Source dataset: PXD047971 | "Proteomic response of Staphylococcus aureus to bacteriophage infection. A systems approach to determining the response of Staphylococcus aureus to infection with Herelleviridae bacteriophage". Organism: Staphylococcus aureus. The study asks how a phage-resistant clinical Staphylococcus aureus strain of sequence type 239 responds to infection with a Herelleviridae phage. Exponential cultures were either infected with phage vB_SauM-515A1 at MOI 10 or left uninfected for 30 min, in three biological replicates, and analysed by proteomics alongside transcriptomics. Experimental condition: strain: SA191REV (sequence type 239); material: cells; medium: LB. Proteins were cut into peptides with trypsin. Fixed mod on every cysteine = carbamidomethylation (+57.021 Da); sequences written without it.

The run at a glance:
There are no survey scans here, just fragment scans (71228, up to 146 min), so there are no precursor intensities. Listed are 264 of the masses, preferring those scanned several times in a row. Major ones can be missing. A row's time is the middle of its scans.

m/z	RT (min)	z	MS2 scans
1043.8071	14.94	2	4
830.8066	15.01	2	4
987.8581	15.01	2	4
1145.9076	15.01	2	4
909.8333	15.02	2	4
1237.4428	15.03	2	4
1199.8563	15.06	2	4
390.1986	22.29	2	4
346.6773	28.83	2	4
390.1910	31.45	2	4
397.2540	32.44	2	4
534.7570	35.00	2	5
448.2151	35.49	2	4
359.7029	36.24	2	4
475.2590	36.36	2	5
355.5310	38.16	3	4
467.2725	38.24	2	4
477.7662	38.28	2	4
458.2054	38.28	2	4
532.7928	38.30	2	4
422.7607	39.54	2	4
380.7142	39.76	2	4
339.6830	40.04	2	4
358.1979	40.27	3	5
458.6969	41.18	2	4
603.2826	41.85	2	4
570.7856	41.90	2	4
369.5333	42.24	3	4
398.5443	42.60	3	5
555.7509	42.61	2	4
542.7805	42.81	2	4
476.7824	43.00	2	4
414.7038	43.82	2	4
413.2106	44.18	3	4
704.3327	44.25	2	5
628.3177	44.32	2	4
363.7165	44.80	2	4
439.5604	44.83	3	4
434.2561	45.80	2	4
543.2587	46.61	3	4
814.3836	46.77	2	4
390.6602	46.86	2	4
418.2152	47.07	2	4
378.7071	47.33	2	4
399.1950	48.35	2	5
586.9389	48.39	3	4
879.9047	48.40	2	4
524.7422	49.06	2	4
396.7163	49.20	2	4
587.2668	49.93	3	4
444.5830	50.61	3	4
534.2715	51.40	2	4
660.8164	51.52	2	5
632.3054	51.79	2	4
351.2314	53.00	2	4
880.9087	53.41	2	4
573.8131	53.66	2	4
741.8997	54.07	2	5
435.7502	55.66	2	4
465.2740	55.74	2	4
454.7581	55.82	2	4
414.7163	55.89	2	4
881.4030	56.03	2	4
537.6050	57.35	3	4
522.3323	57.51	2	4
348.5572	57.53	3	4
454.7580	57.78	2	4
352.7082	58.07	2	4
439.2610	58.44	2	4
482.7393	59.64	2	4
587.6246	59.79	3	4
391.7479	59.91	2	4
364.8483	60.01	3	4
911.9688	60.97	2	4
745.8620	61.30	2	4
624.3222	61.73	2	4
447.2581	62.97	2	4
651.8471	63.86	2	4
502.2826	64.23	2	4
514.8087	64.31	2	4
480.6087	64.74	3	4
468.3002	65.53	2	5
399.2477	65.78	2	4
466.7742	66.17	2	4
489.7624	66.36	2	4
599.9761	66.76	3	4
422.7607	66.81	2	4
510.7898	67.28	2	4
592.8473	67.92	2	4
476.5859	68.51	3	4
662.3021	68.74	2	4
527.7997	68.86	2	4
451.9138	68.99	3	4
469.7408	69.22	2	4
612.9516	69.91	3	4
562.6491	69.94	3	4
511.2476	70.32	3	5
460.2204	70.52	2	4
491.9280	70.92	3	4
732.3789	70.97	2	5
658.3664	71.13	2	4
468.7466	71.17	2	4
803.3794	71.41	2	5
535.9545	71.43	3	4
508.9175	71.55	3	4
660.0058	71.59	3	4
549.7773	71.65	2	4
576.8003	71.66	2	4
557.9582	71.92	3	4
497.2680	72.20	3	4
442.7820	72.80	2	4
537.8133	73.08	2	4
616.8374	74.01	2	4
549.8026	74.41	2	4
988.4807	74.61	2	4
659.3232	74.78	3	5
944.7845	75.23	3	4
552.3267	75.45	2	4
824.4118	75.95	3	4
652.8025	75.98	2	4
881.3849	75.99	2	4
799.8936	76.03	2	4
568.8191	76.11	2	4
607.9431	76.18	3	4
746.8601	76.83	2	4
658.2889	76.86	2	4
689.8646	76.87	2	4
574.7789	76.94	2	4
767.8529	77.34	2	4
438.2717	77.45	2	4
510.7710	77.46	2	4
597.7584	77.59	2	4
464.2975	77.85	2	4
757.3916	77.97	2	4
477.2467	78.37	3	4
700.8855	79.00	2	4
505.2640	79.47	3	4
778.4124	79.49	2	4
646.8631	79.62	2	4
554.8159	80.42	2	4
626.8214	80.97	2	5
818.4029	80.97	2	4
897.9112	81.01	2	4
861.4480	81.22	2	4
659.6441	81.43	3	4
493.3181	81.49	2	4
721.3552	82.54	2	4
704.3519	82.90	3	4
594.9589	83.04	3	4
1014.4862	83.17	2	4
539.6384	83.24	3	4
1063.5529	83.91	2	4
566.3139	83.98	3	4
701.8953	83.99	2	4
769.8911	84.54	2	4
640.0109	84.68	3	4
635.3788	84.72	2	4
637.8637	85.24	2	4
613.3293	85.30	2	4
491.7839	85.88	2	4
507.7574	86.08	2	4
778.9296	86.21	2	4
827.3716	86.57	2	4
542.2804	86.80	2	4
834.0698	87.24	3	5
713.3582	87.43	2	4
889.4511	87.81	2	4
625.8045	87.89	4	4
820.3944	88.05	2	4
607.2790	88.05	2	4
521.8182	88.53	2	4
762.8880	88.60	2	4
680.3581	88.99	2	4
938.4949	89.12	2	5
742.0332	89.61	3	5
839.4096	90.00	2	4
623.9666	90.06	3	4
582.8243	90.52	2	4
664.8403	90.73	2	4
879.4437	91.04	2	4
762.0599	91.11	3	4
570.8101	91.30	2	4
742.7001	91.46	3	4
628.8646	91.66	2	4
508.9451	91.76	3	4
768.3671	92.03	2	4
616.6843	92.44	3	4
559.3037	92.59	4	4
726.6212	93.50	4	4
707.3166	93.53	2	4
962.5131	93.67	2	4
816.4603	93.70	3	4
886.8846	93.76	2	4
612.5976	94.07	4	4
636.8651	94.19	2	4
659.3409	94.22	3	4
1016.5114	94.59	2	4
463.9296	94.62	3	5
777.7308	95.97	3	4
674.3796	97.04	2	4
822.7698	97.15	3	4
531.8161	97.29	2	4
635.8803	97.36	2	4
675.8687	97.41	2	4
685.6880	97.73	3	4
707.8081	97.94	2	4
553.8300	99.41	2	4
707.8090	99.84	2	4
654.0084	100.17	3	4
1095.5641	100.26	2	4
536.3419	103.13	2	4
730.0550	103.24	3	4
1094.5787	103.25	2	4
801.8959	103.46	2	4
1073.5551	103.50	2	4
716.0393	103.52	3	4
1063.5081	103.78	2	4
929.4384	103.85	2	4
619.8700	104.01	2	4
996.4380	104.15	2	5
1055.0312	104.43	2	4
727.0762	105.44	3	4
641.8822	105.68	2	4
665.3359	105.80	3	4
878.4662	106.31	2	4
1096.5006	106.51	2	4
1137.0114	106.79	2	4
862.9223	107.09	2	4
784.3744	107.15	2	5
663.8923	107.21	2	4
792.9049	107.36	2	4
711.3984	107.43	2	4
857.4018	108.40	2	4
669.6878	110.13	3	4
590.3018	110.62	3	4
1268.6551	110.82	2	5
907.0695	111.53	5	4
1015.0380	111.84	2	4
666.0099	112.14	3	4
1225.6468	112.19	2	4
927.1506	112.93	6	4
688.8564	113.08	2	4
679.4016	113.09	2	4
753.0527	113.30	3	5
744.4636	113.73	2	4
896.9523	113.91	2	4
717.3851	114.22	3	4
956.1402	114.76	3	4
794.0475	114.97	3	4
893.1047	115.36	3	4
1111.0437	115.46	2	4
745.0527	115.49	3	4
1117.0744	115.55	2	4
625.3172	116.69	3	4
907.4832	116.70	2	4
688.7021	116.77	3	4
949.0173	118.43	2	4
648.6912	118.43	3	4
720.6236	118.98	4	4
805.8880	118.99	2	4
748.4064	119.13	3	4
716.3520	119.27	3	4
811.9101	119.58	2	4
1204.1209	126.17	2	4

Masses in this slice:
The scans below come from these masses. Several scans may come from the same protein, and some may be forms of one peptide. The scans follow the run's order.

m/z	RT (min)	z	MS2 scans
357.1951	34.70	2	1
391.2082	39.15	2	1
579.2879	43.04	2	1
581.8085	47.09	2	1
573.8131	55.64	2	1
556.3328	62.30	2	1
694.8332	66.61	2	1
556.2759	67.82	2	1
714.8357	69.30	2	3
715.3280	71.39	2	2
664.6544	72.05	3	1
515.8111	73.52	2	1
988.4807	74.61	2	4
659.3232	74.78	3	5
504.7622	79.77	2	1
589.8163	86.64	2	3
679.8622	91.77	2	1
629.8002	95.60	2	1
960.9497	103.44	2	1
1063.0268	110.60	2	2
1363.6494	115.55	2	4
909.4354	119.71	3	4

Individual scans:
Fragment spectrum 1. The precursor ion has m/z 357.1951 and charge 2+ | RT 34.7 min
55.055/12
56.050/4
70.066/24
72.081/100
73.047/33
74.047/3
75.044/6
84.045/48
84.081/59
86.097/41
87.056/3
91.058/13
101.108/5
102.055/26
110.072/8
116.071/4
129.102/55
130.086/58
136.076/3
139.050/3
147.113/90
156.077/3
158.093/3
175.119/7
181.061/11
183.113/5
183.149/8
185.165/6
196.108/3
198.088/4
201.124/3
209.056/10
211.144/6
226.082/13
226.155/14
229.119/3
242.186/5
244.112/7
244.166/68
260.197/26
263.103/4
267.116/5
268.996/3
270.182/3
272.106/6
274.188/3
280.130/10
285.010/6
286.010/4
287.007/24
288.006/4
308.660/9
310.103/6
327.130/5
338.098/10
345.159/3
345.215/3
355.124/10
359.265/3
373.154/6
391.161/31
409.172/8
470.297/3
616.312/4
Ions assigned: none
Ranking: no peptide assigned

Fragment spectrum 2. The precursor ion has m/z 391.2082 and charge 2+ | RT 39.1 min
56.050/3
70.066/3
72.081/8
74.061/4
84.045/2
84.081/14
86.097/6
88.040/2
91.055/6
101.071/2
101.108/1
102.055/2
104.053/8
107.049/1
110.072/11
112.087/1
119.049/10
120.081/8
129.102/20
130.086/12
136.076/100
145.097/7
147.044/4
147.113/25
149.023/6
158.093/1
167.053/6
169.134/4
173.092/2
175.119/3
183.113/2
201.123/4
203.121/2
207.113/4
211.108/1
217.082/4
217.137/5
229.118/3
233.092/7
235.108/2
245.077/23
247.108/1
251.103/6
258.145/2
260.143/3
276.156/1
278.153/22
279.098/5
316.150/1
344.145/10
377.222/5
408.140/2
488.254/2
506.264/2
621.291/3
Ions assigned:
m/z 147.11: y1
m/z 276.16: y2
m/z 173.09: b2
m/z 506.26: b5
m/z 129.10: y1-H2O
m/z 130.09: y1-NH3
m/z 258.15: y2-H2O
m/z 488.25: b5-H2O
m/z 74.06: a1
m/z 145.10: a2
m/z 72.08: imm V
m/z 84.05: imm E-H2O
m/z 84.08: imm K-NH3
m/z 101.11: imm K
m/z 102.06: imm E
m/z 120.08: imm F
Ranking:
1) TASFVEK | 0.75
Source protein: Na+/H+ antiporter (nhaK_2, A0A8G2I1Y4), if the peptide is right

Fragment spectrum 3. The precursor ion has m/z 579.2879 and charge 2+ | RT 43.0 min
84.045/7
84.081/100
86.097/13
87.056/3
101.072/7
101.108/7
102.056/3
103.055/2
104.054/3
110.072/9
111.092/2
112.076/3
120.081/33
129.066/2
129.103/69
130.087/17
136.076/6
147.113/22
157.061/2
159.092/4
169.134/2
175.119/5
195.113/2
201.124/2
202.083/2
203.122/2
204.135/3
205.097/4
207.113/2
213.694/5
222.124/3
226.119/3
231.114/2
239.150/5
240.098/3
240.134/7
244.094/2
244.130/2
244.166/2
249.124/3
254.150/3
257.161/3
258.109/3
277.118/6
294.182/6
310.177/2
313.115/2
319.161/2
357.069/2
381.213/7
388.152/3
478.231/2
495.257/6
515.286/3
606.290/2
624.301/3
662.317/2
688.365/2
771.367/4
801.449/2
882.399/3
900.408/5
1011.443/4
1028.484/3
Ions assigned:
m/z 147.11: y1
m/z 294.18: y2
m/z 381.21: y3
m/z 495.26: y4
m/z 624.30: y5
m/z 771.37: y6
m/z 900.41: y7
m/z 257.16: b2
m/z 662.32: b5
m/z 129.10: y1-H2O
m/z 130.09: y1-NH3
m/z 478.23: y4-NH3
m/z 606.29: y5-H2O
m/z 882.40: y7-H2O
m/z 1011.44: y8-NH3
m/z 239.15: b2-H2O
m/z 240.13: b2-NH3
m/z 101.11: a1
m/z 84.05: imm E-H2O
m/z 84.08: imm K-NH3
m/z 87.06: imm N
m/z 101.07: imm Q
m/z 102.06: imm E
m/z 120.08: imm F
Ranking:
1) KQEFENSFK via the M+1 peak | 0.99
Source protein: Na+/H+ antiporter (nhaK_2, A0A8G2I1Y4)

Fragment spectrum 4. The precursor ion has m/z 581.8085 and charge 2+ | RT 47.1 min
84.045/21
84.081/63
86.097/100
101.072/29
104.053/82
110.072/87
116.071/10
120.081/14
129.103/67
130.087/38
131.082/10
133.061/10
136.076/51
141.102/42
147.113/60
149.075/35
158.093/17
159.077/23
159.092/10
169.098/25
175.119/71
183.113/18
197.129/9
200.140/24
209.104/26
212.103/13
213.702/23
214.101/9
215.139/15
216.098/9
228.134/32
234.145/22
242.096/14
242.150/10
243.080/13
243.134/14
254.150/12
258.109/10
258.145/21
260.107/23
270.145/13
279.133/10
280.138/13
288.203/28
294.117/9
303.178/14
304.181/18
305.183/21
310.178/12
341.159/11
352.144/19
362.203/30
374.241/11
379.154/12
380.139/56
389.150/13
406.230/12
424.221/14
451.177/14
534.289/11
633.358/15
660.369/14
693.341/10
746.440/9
Ions assigned:
m/z 147.11: y1
m/z 234.15: y2
m/z 305.18: y3
m/z 406.23: y4
m/z 534.29: y5
m/z 633.36: y6
m/z 746.44: y7
m/z 169.10: b2
m/z 270.15: b3
m/z 129.10: y1-H2O
m/z 130.09: y1-NH3
m/z 141.10: a2
m/z 242.15: a3
m/z 84.05: imm Q-NH3
m/z 84.08: imm K-NH3
m/z 86.10: imm L/I
m/z 101.07: imm Q
m/z 104.05: imm M
Ranking:
1) PATM(+15.99)LVQTASK | 0.99
Source protein: Phosphocarrier protein HPr (ptsH, P0A0E3)

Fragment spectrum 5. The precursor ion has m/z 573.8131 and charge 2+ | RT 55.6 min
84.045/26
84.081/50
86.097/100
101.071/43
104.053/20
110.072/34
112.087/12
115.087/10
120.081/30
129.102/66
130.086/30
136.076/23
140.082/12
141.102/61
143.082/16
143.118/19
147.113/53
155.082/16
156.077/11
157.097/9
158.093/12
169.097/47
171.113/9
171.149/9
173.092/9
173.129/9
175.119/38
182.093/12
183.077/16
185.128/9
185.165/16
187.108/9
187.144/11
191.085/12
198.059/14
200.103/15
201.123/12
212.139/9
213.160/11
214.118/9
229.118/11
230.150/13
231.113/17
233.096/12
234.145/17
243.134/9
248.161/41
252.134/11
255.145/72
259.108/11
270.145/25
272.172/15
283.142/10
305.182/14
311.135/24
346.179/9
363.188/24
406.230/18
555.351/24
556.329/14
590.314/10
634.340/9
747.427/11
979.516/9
Against scan 4, the neutral mass is about 15.99 Da lighter. Recurring here: that scan's b2, b3, y1, y2, y3 and y4.
Ions assigned:
m/z 147.11: y1
m/z 234.15: y2
m/z 305.18: y3
m/z 406.23: y4
m/z 169.10: b2
m/z 270.15: b3
m/z 129.10: y1-H2O
m/z 130.09: y1-NH3
m/z 252.13: b3-H2O
m/z 141.10: a2
m/z 346.18: int(TML)
m/z 84.05: imm Q-NH3
m/z 84.08: imm K-NH3
m/z 86.10: imm L/I
m/z 101.07: imm Q
m/z 104.05: imm M
Ranking:
1) PATMLVQTASK | 0.99
Source protein: Phosphocarrier protein HPr (ptsH, P0A0E3)

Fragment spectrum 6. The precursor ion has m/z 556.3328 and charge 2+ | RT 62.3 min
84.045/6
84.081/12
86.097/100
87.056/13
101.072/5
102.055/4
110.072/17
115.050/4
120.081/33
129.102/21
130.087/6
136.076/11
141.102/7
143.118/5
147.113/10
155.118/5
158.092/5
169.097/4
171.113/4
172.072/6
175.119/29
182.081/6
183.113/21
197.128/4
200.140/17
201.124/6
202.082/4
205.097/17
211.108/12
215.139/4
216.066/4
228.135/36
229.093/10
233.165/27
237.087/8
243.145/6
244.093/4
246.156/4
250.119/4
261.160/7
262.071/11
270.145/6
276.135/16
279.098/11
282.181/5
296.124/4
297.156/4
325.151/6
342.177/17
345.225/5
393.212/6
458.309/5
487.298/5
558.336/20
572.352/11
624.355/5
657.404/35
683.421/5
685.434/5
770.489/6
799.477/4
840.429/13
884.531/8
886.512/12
Ions assigned:
m/z 175.12: y1
m/z 487.30: y4
m/z 558.34: y5
m/z 657.40: y6
m/z 770.49: y7
m/z 884.53: y8
m/z 228.14: b2
m/z 342.18: b3
m/z 158.09: y1-NH3
m/z 211.11: b2-NH3
m/z 325.15: b3-NH3
m/z 200.14: a2
m/z 143.12: int(VA-CO)
m/z 171.11: int(VA)
m/z 229.09: int(NN)
m/z 84.05: imm Q-NH3
m/z 86.10: imm L/I
m/z 87.06: imm N
m/z 101.07: imm Q
Ranking:
1) INNIVAAQIR | 0.99
Source protein: Na+/H+ antiporter (nhaK_2, A0A8G2I1Y4)

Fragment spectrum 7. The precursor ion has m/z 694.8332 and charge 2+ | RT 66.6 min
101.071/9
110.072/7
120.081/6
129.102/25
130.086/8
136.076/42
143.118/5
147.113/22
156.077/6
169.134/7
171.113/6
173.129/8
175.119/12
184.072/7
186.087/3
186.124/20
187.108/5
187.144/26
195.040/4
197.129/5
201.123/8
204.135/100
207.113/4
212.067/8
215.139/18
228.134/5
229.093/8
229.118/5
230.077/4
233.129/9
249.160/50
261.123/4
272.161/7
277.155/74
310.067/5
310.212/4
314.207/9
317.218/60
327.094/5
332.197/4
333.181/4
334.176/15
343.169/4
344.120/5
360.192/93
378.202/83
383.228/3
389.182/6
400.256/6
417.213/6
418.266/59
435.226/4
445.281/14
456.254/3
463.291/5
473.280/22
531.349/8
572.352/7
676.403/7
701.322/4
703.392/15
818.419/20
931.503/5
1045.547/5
Ions assigned:
m/z 175.12: y1
m/z 473.28: y4
m/z 572.35: y5
m/z 703.39: y6
m/z 818.42: y7
m/z 931.50: y8
m/z 1045.55: y9
m/z 229.09: b2
m/z 344.12: b3
m/z 343.17: y3-NH3
m/z 456.25: y4-NH3
m/z 212.07: b2-NH3
m/z 327.09: b3-NH3
m/z 101.07: imm Q
Ranking:
1) NNDNIDMVIGQR | 0.99
Source protein: Putative glycosyltransferase TagX (tagX, Q99VX6)

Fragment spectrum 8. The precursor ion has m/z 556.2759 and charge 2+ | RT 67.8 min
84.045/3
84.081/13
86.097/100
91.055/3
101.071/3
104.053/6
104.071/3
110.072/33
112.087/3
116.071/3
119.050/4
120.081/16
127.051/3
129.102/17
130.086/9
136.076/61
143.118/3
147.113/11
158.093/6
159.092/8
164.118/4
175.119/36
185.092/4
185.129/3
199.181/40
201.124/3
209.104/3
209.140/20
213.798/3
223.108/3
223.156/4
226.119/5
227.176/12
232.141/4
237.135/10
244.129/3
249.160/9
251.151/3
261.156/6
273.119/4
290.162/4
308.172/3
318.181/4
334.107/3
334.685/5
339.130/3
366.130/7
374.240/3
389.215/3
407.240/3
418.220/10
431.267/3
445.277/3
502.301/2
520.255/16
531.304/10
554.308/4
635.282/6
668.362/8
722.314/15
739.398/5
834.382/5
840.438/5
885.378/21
Ions assigned:
m/z 175.12: y1
m/z 389.22: y3
m/z 520.26: y4
m/z 635.28: y5
m/z 722.31: y6
m/z 885.38: y7
m/z 227.18: b2
m/z 158.09: y1-NH3
m/z 273.12: y2-NH3
m/z 199.18: a2
m/z 334.11: int(SDM)
m/z 366.13: int(YSD)
m/z 86.10: imm L/I
m/z 104.05: imm M
m/z 112.09: imm R-NH3
m/z 136.08: imm Y
Ranking:
1) LLYSDMVDR | 0.99
Source protein: Putative glycosyltransferase TagX (tagX, Q99VX6)

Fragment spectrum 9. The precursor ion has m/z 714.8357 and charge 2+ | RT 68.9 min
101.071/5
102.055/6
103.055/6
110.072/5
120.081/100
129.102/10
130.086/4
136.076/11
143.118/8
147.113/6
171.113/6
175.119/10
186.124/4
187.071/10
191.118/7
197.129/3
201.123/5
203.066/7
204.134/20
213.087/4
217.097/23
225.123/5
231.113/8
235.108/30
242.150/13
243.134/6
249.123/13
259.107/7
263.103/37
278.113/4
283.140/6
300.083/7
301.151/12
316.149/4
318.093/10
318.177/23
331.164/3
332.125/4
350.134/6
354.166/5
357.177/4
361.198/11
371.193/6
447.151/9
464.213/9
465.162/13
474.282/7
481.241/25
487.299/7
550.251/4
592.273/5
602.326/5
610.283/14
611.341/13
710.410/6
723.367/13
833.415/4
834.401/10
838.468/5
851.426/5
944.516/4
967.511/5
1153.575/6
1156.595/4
Ions assigned:
m/z 147.11: y1
m/z 204.13: y2
m/z 318.18: y3
m/z 481.24: y4
m/z 610.28: y5
m/z 723.37: y6
m/z 851.43: y7
m/z 263.10: b2
m/z 350.13: b3
m/z 465.16: b4
m/z 129.10: y1-H2O
m/z 130.09: y1-NH3
m/z 186.12: y2-H2O
m/z 301.15: y3-NH3
m/z 464.21: y4-NH3
m/z 592.27: y5-H2O
m/z 833.42: y7-H2O
m/z 834.40: y7-NH3
m/z 332.13: b3-H2O
m/z 447.15: b4-H2O
m/z 235.11: a2
m/z 203.07: int(DS)
m/z 225.12: int(LE-H2O)
m/z 242.15: int(IQ)
m/z 243.13: int(LE)
m/z 278.11: int(YN)
m/z 300.08: int(DSD-H2O)
m/z 316.15: int(SDI)
m/z 318.09: int(DSD)
m/z 357.18: int(DIQ)
m/z 371.19: int(QLE)
m/z 101.07: imm Q
m/z 102.06: imm E
m/z 120.08: imm F
m/z 136.08: imm Y
Ranking:
1) FDSDIQLEYNGK | 0.99
Source protein: Phosphocarrier protein HPr (ptsH, P0A0E3)
Likely co-fragmented peptide: EFGEEQVHIWR, charge 2, m/z 715.34; its peaks: y1 175.12, y2 361.20, y3 474.28, y4 611.34, y5 710.41, y6 838.47, y7 967.51, y9 1153.58

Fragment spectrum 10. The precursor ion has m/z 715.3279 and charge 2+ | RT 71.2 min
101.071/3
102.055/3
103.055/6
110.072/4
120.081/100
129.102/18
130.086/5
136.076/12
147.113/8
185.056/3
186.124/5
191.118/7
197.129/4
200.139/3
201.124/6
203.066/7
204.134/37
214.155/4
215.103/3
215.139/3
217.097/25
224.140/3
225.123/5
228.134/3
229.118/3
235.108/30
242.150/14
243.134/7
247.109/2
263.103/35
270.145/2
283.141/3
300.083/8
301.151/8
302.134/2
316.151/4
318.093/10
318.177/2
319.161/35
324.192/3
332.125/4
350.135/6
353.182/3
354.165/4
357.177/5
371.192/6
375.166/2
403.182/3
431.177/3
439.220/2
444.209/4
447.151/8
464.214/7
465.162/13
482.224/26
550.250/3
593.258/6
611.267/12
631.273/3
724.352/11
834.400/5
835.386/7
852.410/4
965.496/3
Compared with scan 9, this peptide measures about 0.98 Da heavier. Shared peaks include scan 9's b2, b3, b4, y1 and y2. Shifted by that mass: that scan's y3 to 319.16, y4 to 482.22, y5 to 611.27, y6 to 724.35, y7 to 852.41.
Ions assigned:
m/z 147.11: y1
m/z 204.13: y2
m/z 319.16: y3
m/z 482.22: y4
m/z 611.27: y5
m/z 724.35: y6
m/z 852.41: y7
m/z 965.50: y8
m/z 263.10: b2
m/z 350.14: b3
m/z 465.16: b4
m/z 129.10: y1-H2O
m/z 130.09: y1-NH3
m/z 186.12: y2-H2O
m/z 301.15: y3-H2O
m/z 302.13: y3-NH3
m/z 464.21: y4-H2O
m/z 593.26: y5-H2O
m/z 354.17: y6-NH3²⁺
m/z 834.40: y7-H2O
m/z 835.39: y7-NH3
m/z 332.13: b3-H2O
m/z 447.15: b4-H2O
m/z 235.11: a2
m/z 185.06: int(DS-H2O)
m/z 201.12: int(DI-CO)
m/z 203.07: int(DS)
m/z 214.16: int(IQ-CO)
m/z 215.14: int(LE-CO)
m/z 225.12: int(LE-H2O)
m/z 229.12: int(DI)
m/z 242.15: int(IQ)
m/z 243.13: int(LE)
m/z 300.08: int(DSD-H2O)
m/z 316.15: int(SDI)
m/z 318.09: int(DSD)
m/z 353.18: int(QLE-H2O)
m/z 357.18: int(DIQ)
m/z 371.19: int(QLE)
m/z 431.18: int(DSDI)
m/z 444.21: int(SDIQ)
m/z 101.07: imm Q
m/z 102.06: imm E
m/z 120.08: imm F
m/z 136.08: imm Y
Ranking:
1) FDSDIQLEYN(+0.98)GK | 0.99
Source protein: Phosphocarrier protein HPr (ptsH, P0A0E3)

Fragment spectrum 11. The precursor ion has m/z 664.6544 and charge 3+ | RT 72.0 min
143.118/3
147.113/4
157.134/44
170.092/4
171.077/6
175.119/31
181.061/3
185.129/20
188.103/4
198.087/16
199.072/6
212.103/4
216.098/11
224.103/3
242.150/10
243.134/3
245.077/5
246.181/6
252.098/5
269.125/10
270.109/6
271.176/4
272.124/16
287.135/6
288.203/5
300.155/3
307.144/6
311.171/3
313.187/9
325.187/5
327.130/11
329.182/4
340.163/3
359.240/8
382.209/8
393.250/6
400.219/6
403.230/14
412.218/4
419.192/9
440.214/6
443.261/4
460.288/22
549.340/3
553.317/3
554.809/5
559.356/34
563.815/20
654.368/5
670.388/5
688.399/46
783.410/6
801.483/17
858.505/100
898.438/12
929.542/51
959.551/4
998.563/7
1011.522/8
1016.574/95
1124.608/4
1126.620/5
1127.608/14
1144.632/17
Ions assigned:
m/z 175.12: y1
m/z 553.32: y5
m/z 654.37: y6
m/z 783.41: y7
m/z 898.44: y8
m/z 1011.52: y9
m/z 1124.61: y10
Ranking:
1) M(+15.99)EQNSYVIIDETGIHAR | 0.90
Source protein: Phosphocarrier protein HPr (ptsH, P0A0E3)

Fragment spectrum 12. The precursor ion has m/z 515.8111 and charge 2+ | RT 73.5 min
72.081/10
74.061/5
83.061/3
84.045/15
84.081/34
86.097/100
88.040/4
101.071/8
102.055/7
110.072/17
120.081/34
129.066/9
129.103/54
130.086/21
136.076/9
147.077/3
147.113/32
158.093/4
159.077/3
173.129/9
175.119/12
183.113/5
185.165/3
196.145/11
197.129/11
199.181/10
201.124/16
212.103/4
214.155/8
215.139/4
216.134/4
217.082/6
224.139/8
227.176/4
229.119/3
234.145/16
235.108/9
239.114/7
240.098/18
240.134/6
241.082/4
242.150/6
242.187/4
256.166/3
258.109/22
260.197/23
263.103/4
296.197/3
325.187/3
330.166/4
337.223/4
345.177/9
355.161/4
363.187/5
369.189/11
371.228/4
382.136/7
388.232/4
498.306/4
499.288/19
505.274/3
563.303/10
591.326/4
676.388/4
Ions assigned:
m/z 147.11: y1
m/z 234.15: y2
m/z 363.19: y3
m/z 563.30: y5
m/z 676.39: y6
m/z 242.15: b2
m/z 129.10: y1-H2O
m/z 130.09: y1-NH3
m/z 216.13: y2-H2O
m/z 345.18: y3-H2O
m/z 224.14: b2-H2O
m/z 337.22: b3-H2O
m/z 101.07: a1
m/z 214.16: a2
m/z 330.17: int(SIE)
m/z 84.05: imm E-H2O
m/z 84.08: imm K-NH3
m/z 86.10: imm L/I
m/z 102.06: imm E
Ranking:
1) QLLISIESK | 0.99
Source protein: Putative glycosyltransferase TagX (tagX, Q99VX6)

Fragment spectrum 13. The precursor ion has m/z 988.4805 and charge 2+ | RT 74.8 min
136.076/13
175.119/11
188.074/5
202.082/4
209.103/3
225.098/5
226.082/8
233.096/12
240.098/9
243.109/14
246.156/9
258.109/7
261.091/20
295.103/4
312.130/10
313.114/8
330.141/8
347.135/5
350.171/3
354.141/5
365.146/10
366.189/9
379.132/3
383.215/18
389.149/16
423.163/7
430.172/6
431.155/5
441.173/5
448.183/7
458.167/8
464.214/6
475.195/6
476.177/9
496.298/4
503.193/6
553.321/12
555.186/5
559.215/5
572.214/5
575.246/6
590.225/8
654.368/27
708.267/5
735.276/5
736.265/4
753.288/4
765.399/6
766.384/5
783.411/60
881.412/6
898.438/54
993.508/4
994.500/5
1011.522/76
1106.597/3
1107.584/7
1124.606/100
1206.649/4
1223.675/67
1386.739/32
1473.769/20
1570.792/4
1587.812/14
Compared with scan 11, the neutral mass is about 15.99 Da lighter. Shared peaks include scan 11's y1, y5, y6, y7, y8, y9 and y10.
Ions assigned:
m/z 175.12: y1
m/z 246.16: y2
m/z 383.22: y3
m/z 496.30: y4
m/z 553.32: y5
m/z 654.37: y6
m/z 783.41: y7
m/z 898.44: y8
m/z 1011.52: y9
m/z 1124.61: y10
m/z 1223.68: y11
m/z 1386.74: y12
m/z 1473.77: y13
m/z 1587.81: y14
m/z 261.09: b2
m/z 389.15: b3
m/z 503.19: b4
m/z 590.23: b5
m/z 753.29: b6
m/z 366.19: y3-NH3
m/z 765.40: y7-H2O
m/z 766.38: y7-NH3
m/z 881.41: y8-NH3
m/z 993.51: y9-H2O
m/z 994.50: y9-NH3
m/z 1106.60: y10-H2O
m/z 1107.58: y10-NH3
m/z 1206.65: y11-NH3
m/z 1570.79: y14-NH3
m/z 572.21: b5-H2O
m/z 735.28: b6-H2O
m/z 736.27: b6-NH3
m/z 233.10: a2
m/z 475.20: a4
m/z 202.08: int(NS)
m/z 209.10: int(HA)
m/z 240.10: int(EQ-H2O)
m/z 243.11: int(QN)
m/z 258.11: int(EQ)
m/z 312.13: int(QNS-H2O)
m/z 330.14: int(QNS)
m/z 347.14: int(NSY-H2O)
m/z 350.17: int(SYV)
m/z 365.15: int(NSY)
m/z 464.21: int(NSYV)
m/z 136.08: imm Y
Ranking:
1) MEQNSYVIIDETGIHAR | 0.99
Source protein: Phosphocarrier protein HPr (ptsH, P0A0E3)

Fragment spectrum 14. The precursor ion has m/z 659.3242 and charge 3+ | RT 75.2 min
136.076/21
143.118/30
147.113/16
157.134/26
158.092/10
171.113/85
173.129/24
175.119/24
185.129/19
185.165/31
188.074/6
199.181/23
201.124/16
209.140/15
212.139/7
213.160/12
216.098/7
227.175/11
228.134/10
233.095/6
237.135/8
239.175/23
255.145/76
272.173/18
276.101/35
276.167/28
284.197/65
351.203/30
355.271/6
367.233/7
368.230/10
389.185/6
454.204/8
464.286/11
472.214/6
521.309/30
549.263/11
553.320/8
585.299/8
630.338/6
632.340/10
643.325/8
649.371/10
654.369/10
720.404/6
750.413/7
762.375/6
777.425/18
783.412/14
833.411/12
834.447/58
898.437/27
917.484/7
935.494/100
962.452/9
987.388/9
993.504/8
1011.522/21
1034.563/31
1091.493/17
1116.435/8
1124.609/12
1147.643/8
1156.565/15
The same neutral mass as scan 13, at another charge and at about the same time. The peaks in common include that scan's y1, y5, y6, y7, y8, y9 and y10.
Ions assigned:
m/z 175.12: y1
m/z 553.32: y5
m/z 654.37: y6
m/z 783.41: y7
m/z 898.44: y8
m/z 1011.52: y9
m/z 1124.61: y10
m/z 158.09: y1-NH3
m/z 993.50: y9-H2O
m/z 233.10: a2
m/z 136.08: imm Y
Ranking:
1) MEQNSYVIIDETGIHAR | 0.90
Source protein: Phosphocarrier protein HPr (ptsH, P0A0E3)

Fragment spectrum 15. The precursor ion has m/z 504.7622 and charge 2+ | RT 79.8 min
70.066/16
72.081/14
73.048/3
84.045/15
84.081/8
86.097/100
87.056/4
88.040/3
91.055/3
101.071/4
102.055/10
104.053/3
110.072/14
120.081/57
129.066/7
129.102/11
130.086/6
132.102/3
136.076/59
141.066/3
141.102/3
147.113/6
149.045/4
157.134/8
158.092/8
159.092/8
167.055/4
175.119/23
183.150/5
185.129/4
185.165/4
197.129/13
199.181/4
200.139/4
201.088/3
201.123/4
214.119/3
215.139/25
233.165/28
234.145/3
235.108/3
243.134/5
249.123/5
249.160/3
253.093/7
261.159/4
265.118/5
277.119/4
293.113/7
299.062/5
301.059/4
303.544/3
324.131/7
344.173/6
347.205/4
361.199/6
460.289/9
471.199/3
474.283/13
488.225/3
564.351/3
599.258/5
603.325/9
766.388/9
Ions assigned:
m/z 175.12: y1
m/z 361.20: y2
m/z 474.28: y3
m/z 603.33: y4
m/z 766.39: y5
m/z 243.13: b2
m/z 158.09: y1-NH3
m/z 344.17: y2-NH3
m/z 102.06: a1
m/z 215.14: a2
m/z 265.12: int(YE-CO)
m/z 293.11: int(YE)
m/z 84.05: imm E-H2O
m/z 86.10: imm L/I
m/z 136.08: imm Y
m/z 159.09: imm W
Ranking:
1) EIYELWR | 0.98
Source protein: Putative glycosyltransferase TagX (tagX, Q99VX6)
Likely co-fragmented peptide: DHAFQIENVITAR, charge 3, m/z 505.26; its peaks: b2 253.09, b3 324.13, y3 347.21, y4 460.29, b4 471.20, b5 599.26

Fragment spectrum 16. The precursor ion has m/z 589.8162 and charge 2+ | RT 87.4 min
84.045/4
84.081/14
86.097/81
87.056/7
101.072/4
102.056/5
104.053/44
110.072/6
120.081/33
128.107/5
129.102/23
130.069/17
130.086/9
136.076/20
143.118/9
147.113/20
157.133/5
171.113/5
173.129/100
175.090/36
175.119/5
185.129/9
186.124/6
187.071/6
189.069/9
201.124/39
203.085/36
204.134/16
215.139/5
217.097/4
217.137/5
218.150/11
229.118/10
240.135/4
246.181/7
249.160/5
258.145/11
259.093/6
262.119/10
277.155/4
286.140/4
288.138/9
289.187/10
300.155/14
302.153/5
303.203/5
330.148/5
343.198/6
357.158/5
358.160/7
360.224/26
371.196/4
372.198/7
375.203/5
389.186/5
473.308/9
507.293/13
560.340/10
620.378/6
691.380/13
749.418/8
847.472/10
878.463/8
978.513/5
Ions assigned:
m/z 147.11: y1
m/z 204.13: y2
m/z 303.20: y3
m/z 360.22: y4
m/z 473.31: y5
m/z 560.34: y6
m/z 691.38: y7
m/z 847.47: y9
m/z 978.51: y10
m/z 201.12: b2
m/z 389.19: b4
m/z 129.10: y1-H2O
m/z 130.09: y1-NH3
m/z 186.12: y2-H2O
m/z 343.20: y4-NH3
m/z 173.13: a2
m/z 143.12: int(LG-CO)
m/z 171.11: int(LG)
m/z 189.07: int(MG)
m/z 240.14: int(SLG-H2O)
m/z 258.15: int(SLG)
m/z 288.14: int(MGV)
m/z 84.08: imm K-NH3
m/z 86.10: imm L/I
m/z 104.05: imm M
Ranking:
1) SIMGVMSLGVGK | 0.99
Source protein: Phosphocarrier protein HPr (ptsH, P0A0E3)
Likely co-fragmented peptide: MAVEEIFNVK, charge 2, m/z 590.31; its peaks: b2 203.09, y2 246.18, b3 302.15, y4 507.29, y5 620.38, y6 749.42, y7 878.46

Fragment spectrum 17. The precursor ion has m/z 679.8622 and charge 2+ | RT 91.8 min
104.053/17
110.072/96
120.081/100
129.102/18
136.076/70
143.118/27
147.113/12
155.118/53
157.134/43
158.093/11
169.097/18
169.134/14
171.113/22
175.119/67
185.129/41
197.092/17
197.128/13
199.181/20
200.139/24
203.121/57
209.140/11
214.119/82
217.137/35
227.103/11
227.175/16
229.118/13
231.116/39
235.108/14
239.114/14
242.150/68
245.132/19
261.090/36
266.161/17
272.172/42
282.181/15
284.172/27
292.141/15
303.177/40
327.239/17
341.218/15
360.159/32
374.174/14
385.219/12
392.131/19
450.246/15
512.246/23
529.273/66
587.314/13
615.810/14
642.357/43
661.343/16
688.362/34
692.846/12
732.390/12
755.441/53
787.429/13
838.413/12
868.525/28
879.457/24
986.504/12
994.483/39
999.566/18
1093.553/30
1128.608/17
Ions assigned:
m/z 175.12: y1
m/z 303.18: y2
m/z 529.27: y4
m/z 642.36: y5
m/z 755.44: y6
m/z 868.53: y7
m/z 999.57: y8
m/z 1128.61: y9
m/z 231.12: b2
m/z 360.16: b3
m/z 158.09: y1-NH3
m/z 512.25: y4-NH3
m/z 203.12: a2
m/z 374.17: int(EML)
m/z 392.13: int(MEM)
m/z 104.05: imm M
Ranking:
1) VMEMLLLPEQR | 0.99
Source protein: Putative glycosyltransferase TagX (tagX, Q99VX6)

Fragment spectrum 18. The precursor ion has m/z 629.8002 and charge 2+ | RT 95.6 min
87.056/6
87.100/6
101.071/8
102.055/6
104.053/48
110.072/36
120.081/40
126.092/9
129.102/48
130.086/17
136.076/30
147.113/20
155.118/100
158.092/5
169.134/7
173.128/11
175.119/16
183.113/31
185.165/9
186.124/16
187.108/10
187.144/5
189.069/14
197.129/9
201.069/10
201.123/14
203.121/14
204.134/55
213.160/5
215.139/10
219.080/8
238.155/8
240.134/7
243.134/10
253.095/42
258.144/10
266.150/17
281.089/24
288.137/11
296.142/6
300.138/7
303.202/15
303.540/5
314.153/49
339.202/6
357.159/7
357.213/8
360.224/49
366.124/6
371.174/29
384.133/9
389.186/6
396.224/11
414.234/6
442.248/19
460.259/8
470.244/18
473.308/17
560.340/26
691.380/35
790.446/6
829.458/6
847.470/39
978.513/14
Against scan 16, the neutral mass is about 79.97 Da heavier. Recurring here: that scan's y2, y3, y4, y5, y6, y7, y9 and y10. Shifted by that mass: that scan's b2 to 281.09.
Ions assigned:
m/z 147.11: y1
m/z 204.13: y2
m/z 303.20: y3
m/z 360.22: y4
m/z 473.31: y5
m/z 560.34: y6
m/z 691.38: y7
m/z 790.45: y8
m/z 847.47: y9
m/z 978.51: y10
m/z 281.09: b2
m/z 129.10: y1-H2O
m/z 130.09: y1-NH3
m/z 186.12: y2-H2O
m/z 187.11: y2-NH3
m/z 829.46: y9-H2O
m/z 183.11: b2-H3PO4
m/z 314.15: b3-H3PO4
m/z 371.17: b4-H3PO4
m/z 470.24: b5-H3PO4
m/z 253.10: a2
m/z 384.13: a3
m/z 173.13: int(SL-CO)
m/z 189.07: int(MG)
m/z 201.07: int(MS-H2O)
m/z 201.12: int(SL)
m/z 219.08: int(MS)
m/z 240.13: int(SLG-H2O)
m/z 258.14: int(SLG)
m/z 288.14: int(MGV)
m/z 357.21: int(SLGV)
m/z 389.19: int(MSLG)
m/z 104.05: imm M
Ranking:
1) S(+79.97)IMGVMSLGVGK | 0.98
Source protein: Phosphocarrier protein HPr (ptsH, P0A0E3)

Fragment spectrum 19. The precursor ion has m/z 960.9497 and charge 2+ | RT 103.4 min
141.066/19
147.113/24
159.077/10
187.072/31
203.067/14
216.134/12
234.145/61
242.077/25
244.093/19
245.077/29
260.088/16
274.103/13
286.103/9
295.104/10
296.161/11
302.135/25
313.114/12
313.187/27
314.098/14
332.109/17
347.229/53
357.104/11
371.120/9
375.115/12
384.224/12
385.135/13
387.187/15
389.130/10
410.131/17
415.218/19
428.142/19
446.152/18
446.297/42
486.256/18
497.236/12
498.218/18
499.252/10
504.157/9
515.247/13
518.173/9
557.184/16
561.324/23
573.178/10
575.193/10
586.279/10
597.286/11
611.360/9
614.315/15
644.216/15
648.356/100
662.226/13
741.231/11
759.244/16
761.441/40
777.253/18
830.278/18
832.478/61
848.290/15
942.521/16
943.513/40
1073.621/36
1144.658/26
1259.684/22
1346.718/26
Ions assigned:
m/z 147.11: y1
m/z 234.15: y2
m/z 347.23: y3
m/z 446.30: y4
m/z 561.32: y5
m/z 648.36: y6
m/z 761.44: y7
m/z 832.48: y8
m/z 1073.62: y10
m/z 1144.66: y11
m/z 1259.68: y12
m/z 1346.72: y13
m/z 187.07: b2
m/z 244.09: b3
m/z 446.15: b5
m/z 575.19: b6
m/z 662.23: b7
m/z 777.25: b8
m/z 848.29: b9
m/z 216.13: y2-H2O
m/z 942.52: y9-H2O
m/z 943.51: y9-NH3
m/z 313.11: b4-H2O
m/z 428.14: b5-H2O
m/z 557.18: b6-H2O
m/z 644.22: b7-H2O
m/z 759.24: b8-H2O
m/z 830.28: b9-H2O
m/z 159.08: a2
m/z 203.07: int(SD)
m/z 242.08: int(DGS-H2O)
m/z 245.08: int(DE)
m/z 260.09: int(DGS)
m/z 274.10: int(SDA)
m/z 302.14: int(SDV)
m/z 313.19: int(AIQ)
m/z 314.10: int(SDE-H2O)
m/z 332.11: int(SDE)
m/z 375.12: int(DGSD)
m/z 384.22: int(AIQA)
m/z 387.19: int(SDAI)
m/z 389.13: int(GSDE)
m/z 415.22: int(ISDV)
Ranking:
1) ADGSDESDAIQAISDVLSK | 0.90
Source protein: Phosphocarrier protein HPr (ptsH, P0A0E3)

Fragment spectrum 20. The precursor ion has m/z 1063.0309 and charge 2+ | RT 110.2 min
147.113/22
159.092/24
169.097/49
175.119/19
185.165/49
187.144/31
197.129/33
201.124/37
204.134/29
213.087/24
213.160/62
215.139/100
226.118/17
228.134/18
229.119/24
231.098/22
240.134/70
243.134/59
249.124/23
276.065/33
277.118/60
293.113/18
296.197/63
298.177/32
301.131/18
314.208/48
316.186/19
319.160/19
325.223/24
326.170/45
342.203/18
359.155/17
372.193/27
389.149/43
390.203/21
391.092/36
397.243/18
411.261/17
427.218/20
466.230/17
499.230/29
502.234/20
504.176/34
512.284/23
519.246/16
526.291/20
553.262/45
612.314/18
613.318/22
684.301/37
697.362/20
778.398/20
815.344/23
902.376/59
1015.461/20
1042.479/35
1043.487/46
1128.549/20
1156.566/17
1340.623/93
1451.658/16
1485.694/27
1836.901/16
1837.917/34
Ions assigned:
m/z 147.11: y1
m/z 204.13: y2
m/z 319.16: y3
m/z 466.23: y4
m/z 553.26: y5
m/z 684.30: y6
m/z 815.34: y7
m/z 902.38: y8
m/z 1015.46: y9
m/z 1128.55: y10
m/z 1340.62: y12
m/z 213.16: b2
m/z 314.21: b3
m/z 499.23: y9-H2O²⁺
m/z 1451.66: y13-NH3
m/z 296.20: b3-H2O
m/z 185.17: a2
m/z 298.18: int(TLT-H2O)
m/z 316.19: int(TLT)
m/z 326.17: int(PDL)
m/z 342.20: int(DLL)
m/z 359.16: int(TEQ)
m/z 526.29: int(PDLLS)
Ranking:
1) IVTLTEQPDLLSMMSFDGK | 0.99
Source protein: Putative glycosyltransferase TagX (tagX, Q99VX6)
Likely co-fragmented peptide: ELFELDCDILVPAAISNQITEDNAHDIK, charge 3, m/z 1061.85; its peaks: b2 243.13, b3 390.20, y4 512.28, b4 519.25, y6 697.36, y9 1042.48, y17 1836.90

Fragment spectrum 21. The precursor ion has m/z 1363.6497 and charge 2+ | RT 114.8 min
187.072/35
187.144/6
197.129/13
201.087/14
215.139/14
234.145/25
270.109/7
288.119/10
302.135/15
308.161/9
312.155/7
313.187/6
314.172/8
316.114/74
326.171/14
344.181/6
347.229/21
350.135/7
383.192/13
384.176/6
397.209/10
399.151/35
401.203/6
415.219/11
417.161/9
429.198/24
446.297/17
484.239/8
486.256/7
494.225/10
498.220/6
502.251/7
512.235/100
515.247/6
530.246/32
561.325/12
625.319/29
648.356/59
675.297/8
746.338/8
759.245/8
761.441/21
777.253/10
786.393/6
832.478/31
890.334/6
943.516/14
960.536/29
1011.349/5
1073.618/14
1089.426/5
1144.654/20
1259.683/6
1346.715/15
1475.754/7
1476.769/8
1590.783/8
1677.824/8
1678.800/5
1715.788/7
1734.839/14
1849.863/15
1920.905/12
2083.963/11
Against scan 19, this peptide measures about 805.40 Da heavier. Recurring here: scan 19's y5, y6, y7, y8, y10, y11, y12 and y13.
Ions assigned:
m/z 234.15: y2
m/z 347.23: y3
m/z 446.30: y4
m/z 561.33: y5
m/z 648.36: y6
m/z 761.44: y7
m/z 832.48: y8
m/z 960.54: y9
m/z 1073.62: y10
m/z 1144.65: y11
m/z 1259.68: y12
m/z 1346.72: y13
m/z 1475.75: y14
m/z 1590.78: y15
m/z 1677.82: y16
m/z 1734.84: y17
m/z 1849.86: y18
m/z 1920.91: y19
m/z 2083.96: y20
m/z 187.07: b2
m/z 316.11: b3
m/z 429.20: b4
m/z 530.25: b5
m/z 943.52: y9-NH3
m/z 512.24: b5-H2O
m/z 625.32: b6-H2O
m/z 288.12: a3
m/z 401.20: a4
m/z 502.25: a5
m/z 187.14: int(IT-CO)
m/z 197.13: int(IT-H2O)
m/z 201.09: int(AE)
m/z 215.14: int(IT)
m/z 302.14: int(SDV)
m/z 313.19: int(AIQ)
m/z 314.17: int(AEI)
m/z 326.17: int(EIT-H2O)
m/z 344.18: int(EIT)
m/z 350.14: int(YAD)
m/z 415.22: int(AEIT)
m/z 1476.77: y14 13C
Ranking:
1) DAEITIYADGSDESDAIQAISDVLSK | 0.99
Source protein: Phosphocarrier protein HPr (ptsH, P0A0E3)

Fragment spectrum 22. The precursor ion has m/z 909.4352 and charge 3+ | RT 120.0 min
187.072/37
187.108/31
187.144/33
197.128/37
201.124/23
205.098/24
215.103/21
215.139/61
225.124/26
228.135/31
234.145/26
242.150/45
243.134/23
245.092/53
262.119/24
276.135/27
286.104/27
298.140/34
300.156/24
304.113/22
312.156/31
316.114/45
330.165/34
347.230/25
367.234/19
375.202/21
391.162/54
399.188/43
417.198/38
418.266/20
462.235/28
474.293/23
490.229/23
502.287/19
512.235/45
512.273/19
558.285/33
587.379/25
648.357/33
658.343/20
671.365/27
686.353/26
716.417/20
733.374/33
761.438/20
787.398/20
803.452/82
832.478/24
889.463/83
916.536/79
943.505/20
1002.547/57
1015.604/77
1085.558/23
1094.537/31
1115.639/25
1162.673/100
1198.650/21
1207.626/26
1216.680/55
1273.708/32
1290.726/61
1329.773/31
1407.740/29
The same neutral mass as scan 21, in a different charge state, but 5 min later. Shared peaks include scan 21's b2, b3, y2, y3, y6, y7 and y8.
Ions assigned:
m/z 234.15: y2
m/z 347.23: y3
m/z 648.36: y6
m/z 761.44: y7
m/z 832.48: y8
m/z 187.07: b2
m/z 316.11: b3
m/z 215.14: y4-NH3²⁺
m/z 943.51: y9-NH3
m/z 512.24: b5-H2O
Ranking:
1) DAEITIYADGSDESDAIQAISDVLSK | 0.90
Source protein: Phosphocarrier protein HPr (ptsH, P0A0E3)
Likely co-fragmented peptide: FGADVITILGVAEDASIK, charge 2, m/z 910.00; its peaks: b2 205.10, b3 276.14, b4 391.16, y4 418.27, b5 490.23, y7 733.37, y9 889.46, y10 1002.55, y11 1115.64, y12 1216.68

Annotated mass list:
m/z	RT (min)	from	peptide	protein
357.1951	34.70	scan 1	unknown	-
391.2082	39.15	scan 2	TASFVEK (uncertain)	Na+/H+ antiporter (A0A8G2I1Y4), if the peptide is right
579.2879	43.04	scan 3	KQEFENSFK via the M+1 peak	Na+/H+ antiporter (A0A8G2I1Y4)
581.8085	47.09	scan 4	PATM(+15.99)LVQTASK	ptsH
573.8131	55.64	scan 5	PATMLVQTASK	ptsH
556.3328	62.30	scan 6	INNIVAAQIR	Na+/H+ antiporter (A0A8G2I1Y4)
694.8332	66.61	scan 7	NNDNIDMVIGQR	tagX
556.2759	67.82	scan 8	LLYSDMVDR	tagX
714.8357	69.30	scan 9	FDSDIQLEYNGK	ptsH
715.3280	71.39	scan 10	FDSDIQLEYN(+0.98)GK	ptsH
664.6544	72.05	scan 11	M(+15.99)EQNSYVIIDETGIHAR	ptsH
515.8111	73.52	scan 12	QLLISIESK	tagX
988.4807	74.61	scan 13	MEQNSYVIIDETGIHAR	ptsH
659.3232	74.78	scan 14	MEQNSYVIIDETGIHAR	ptsH
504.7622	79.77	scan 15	EIYELWR	tagX
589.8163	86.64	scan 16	SIMGVMSLGVGK	ptsH
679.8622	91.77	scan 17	VMEMLLLPEQR	tagX
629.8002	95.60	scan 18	S(+79.97)IMGVMSLGVGK	ptsH
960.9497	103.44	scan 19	ADGSDESDAIQAISDVLSK	ptsH
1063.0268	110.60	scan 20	IVTLTEQPDLLSMMSFDGK	tagX
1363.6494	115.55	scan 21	DAEITIYADGSDESDAIQAISDVLSK	ptsH
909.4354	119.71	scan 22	DAEITIYADGSDESDAIQAISDVLSK	ptsH

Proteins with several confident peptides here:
- Scans 3 and 6: 2 peptides of Na+/H+ antiporter (nhaK_2, A0A8G2I1Y4). These scans cover residues 569-577 and 667-676 of its 692 residues. Scan 2 may belong here too.
- Scans 4, 5, 9, 10, 11, 13, 14, 16, 18, 19, 21 and 22: 6 peptides of Phosphocarrier protein HPr (ptsH, P0A0E3). These scans cover residues 1-40 and 46-83 of its 88 residues.
- Scans 7, 8, 12, 15, 17 and 20: 6 peptides of Putative glycosyltransferase TagX (tagX, Q99VX6). These scans cover residues 18-26, 111-122, 144-162, 234-253 and 312-318 of its 353 residues.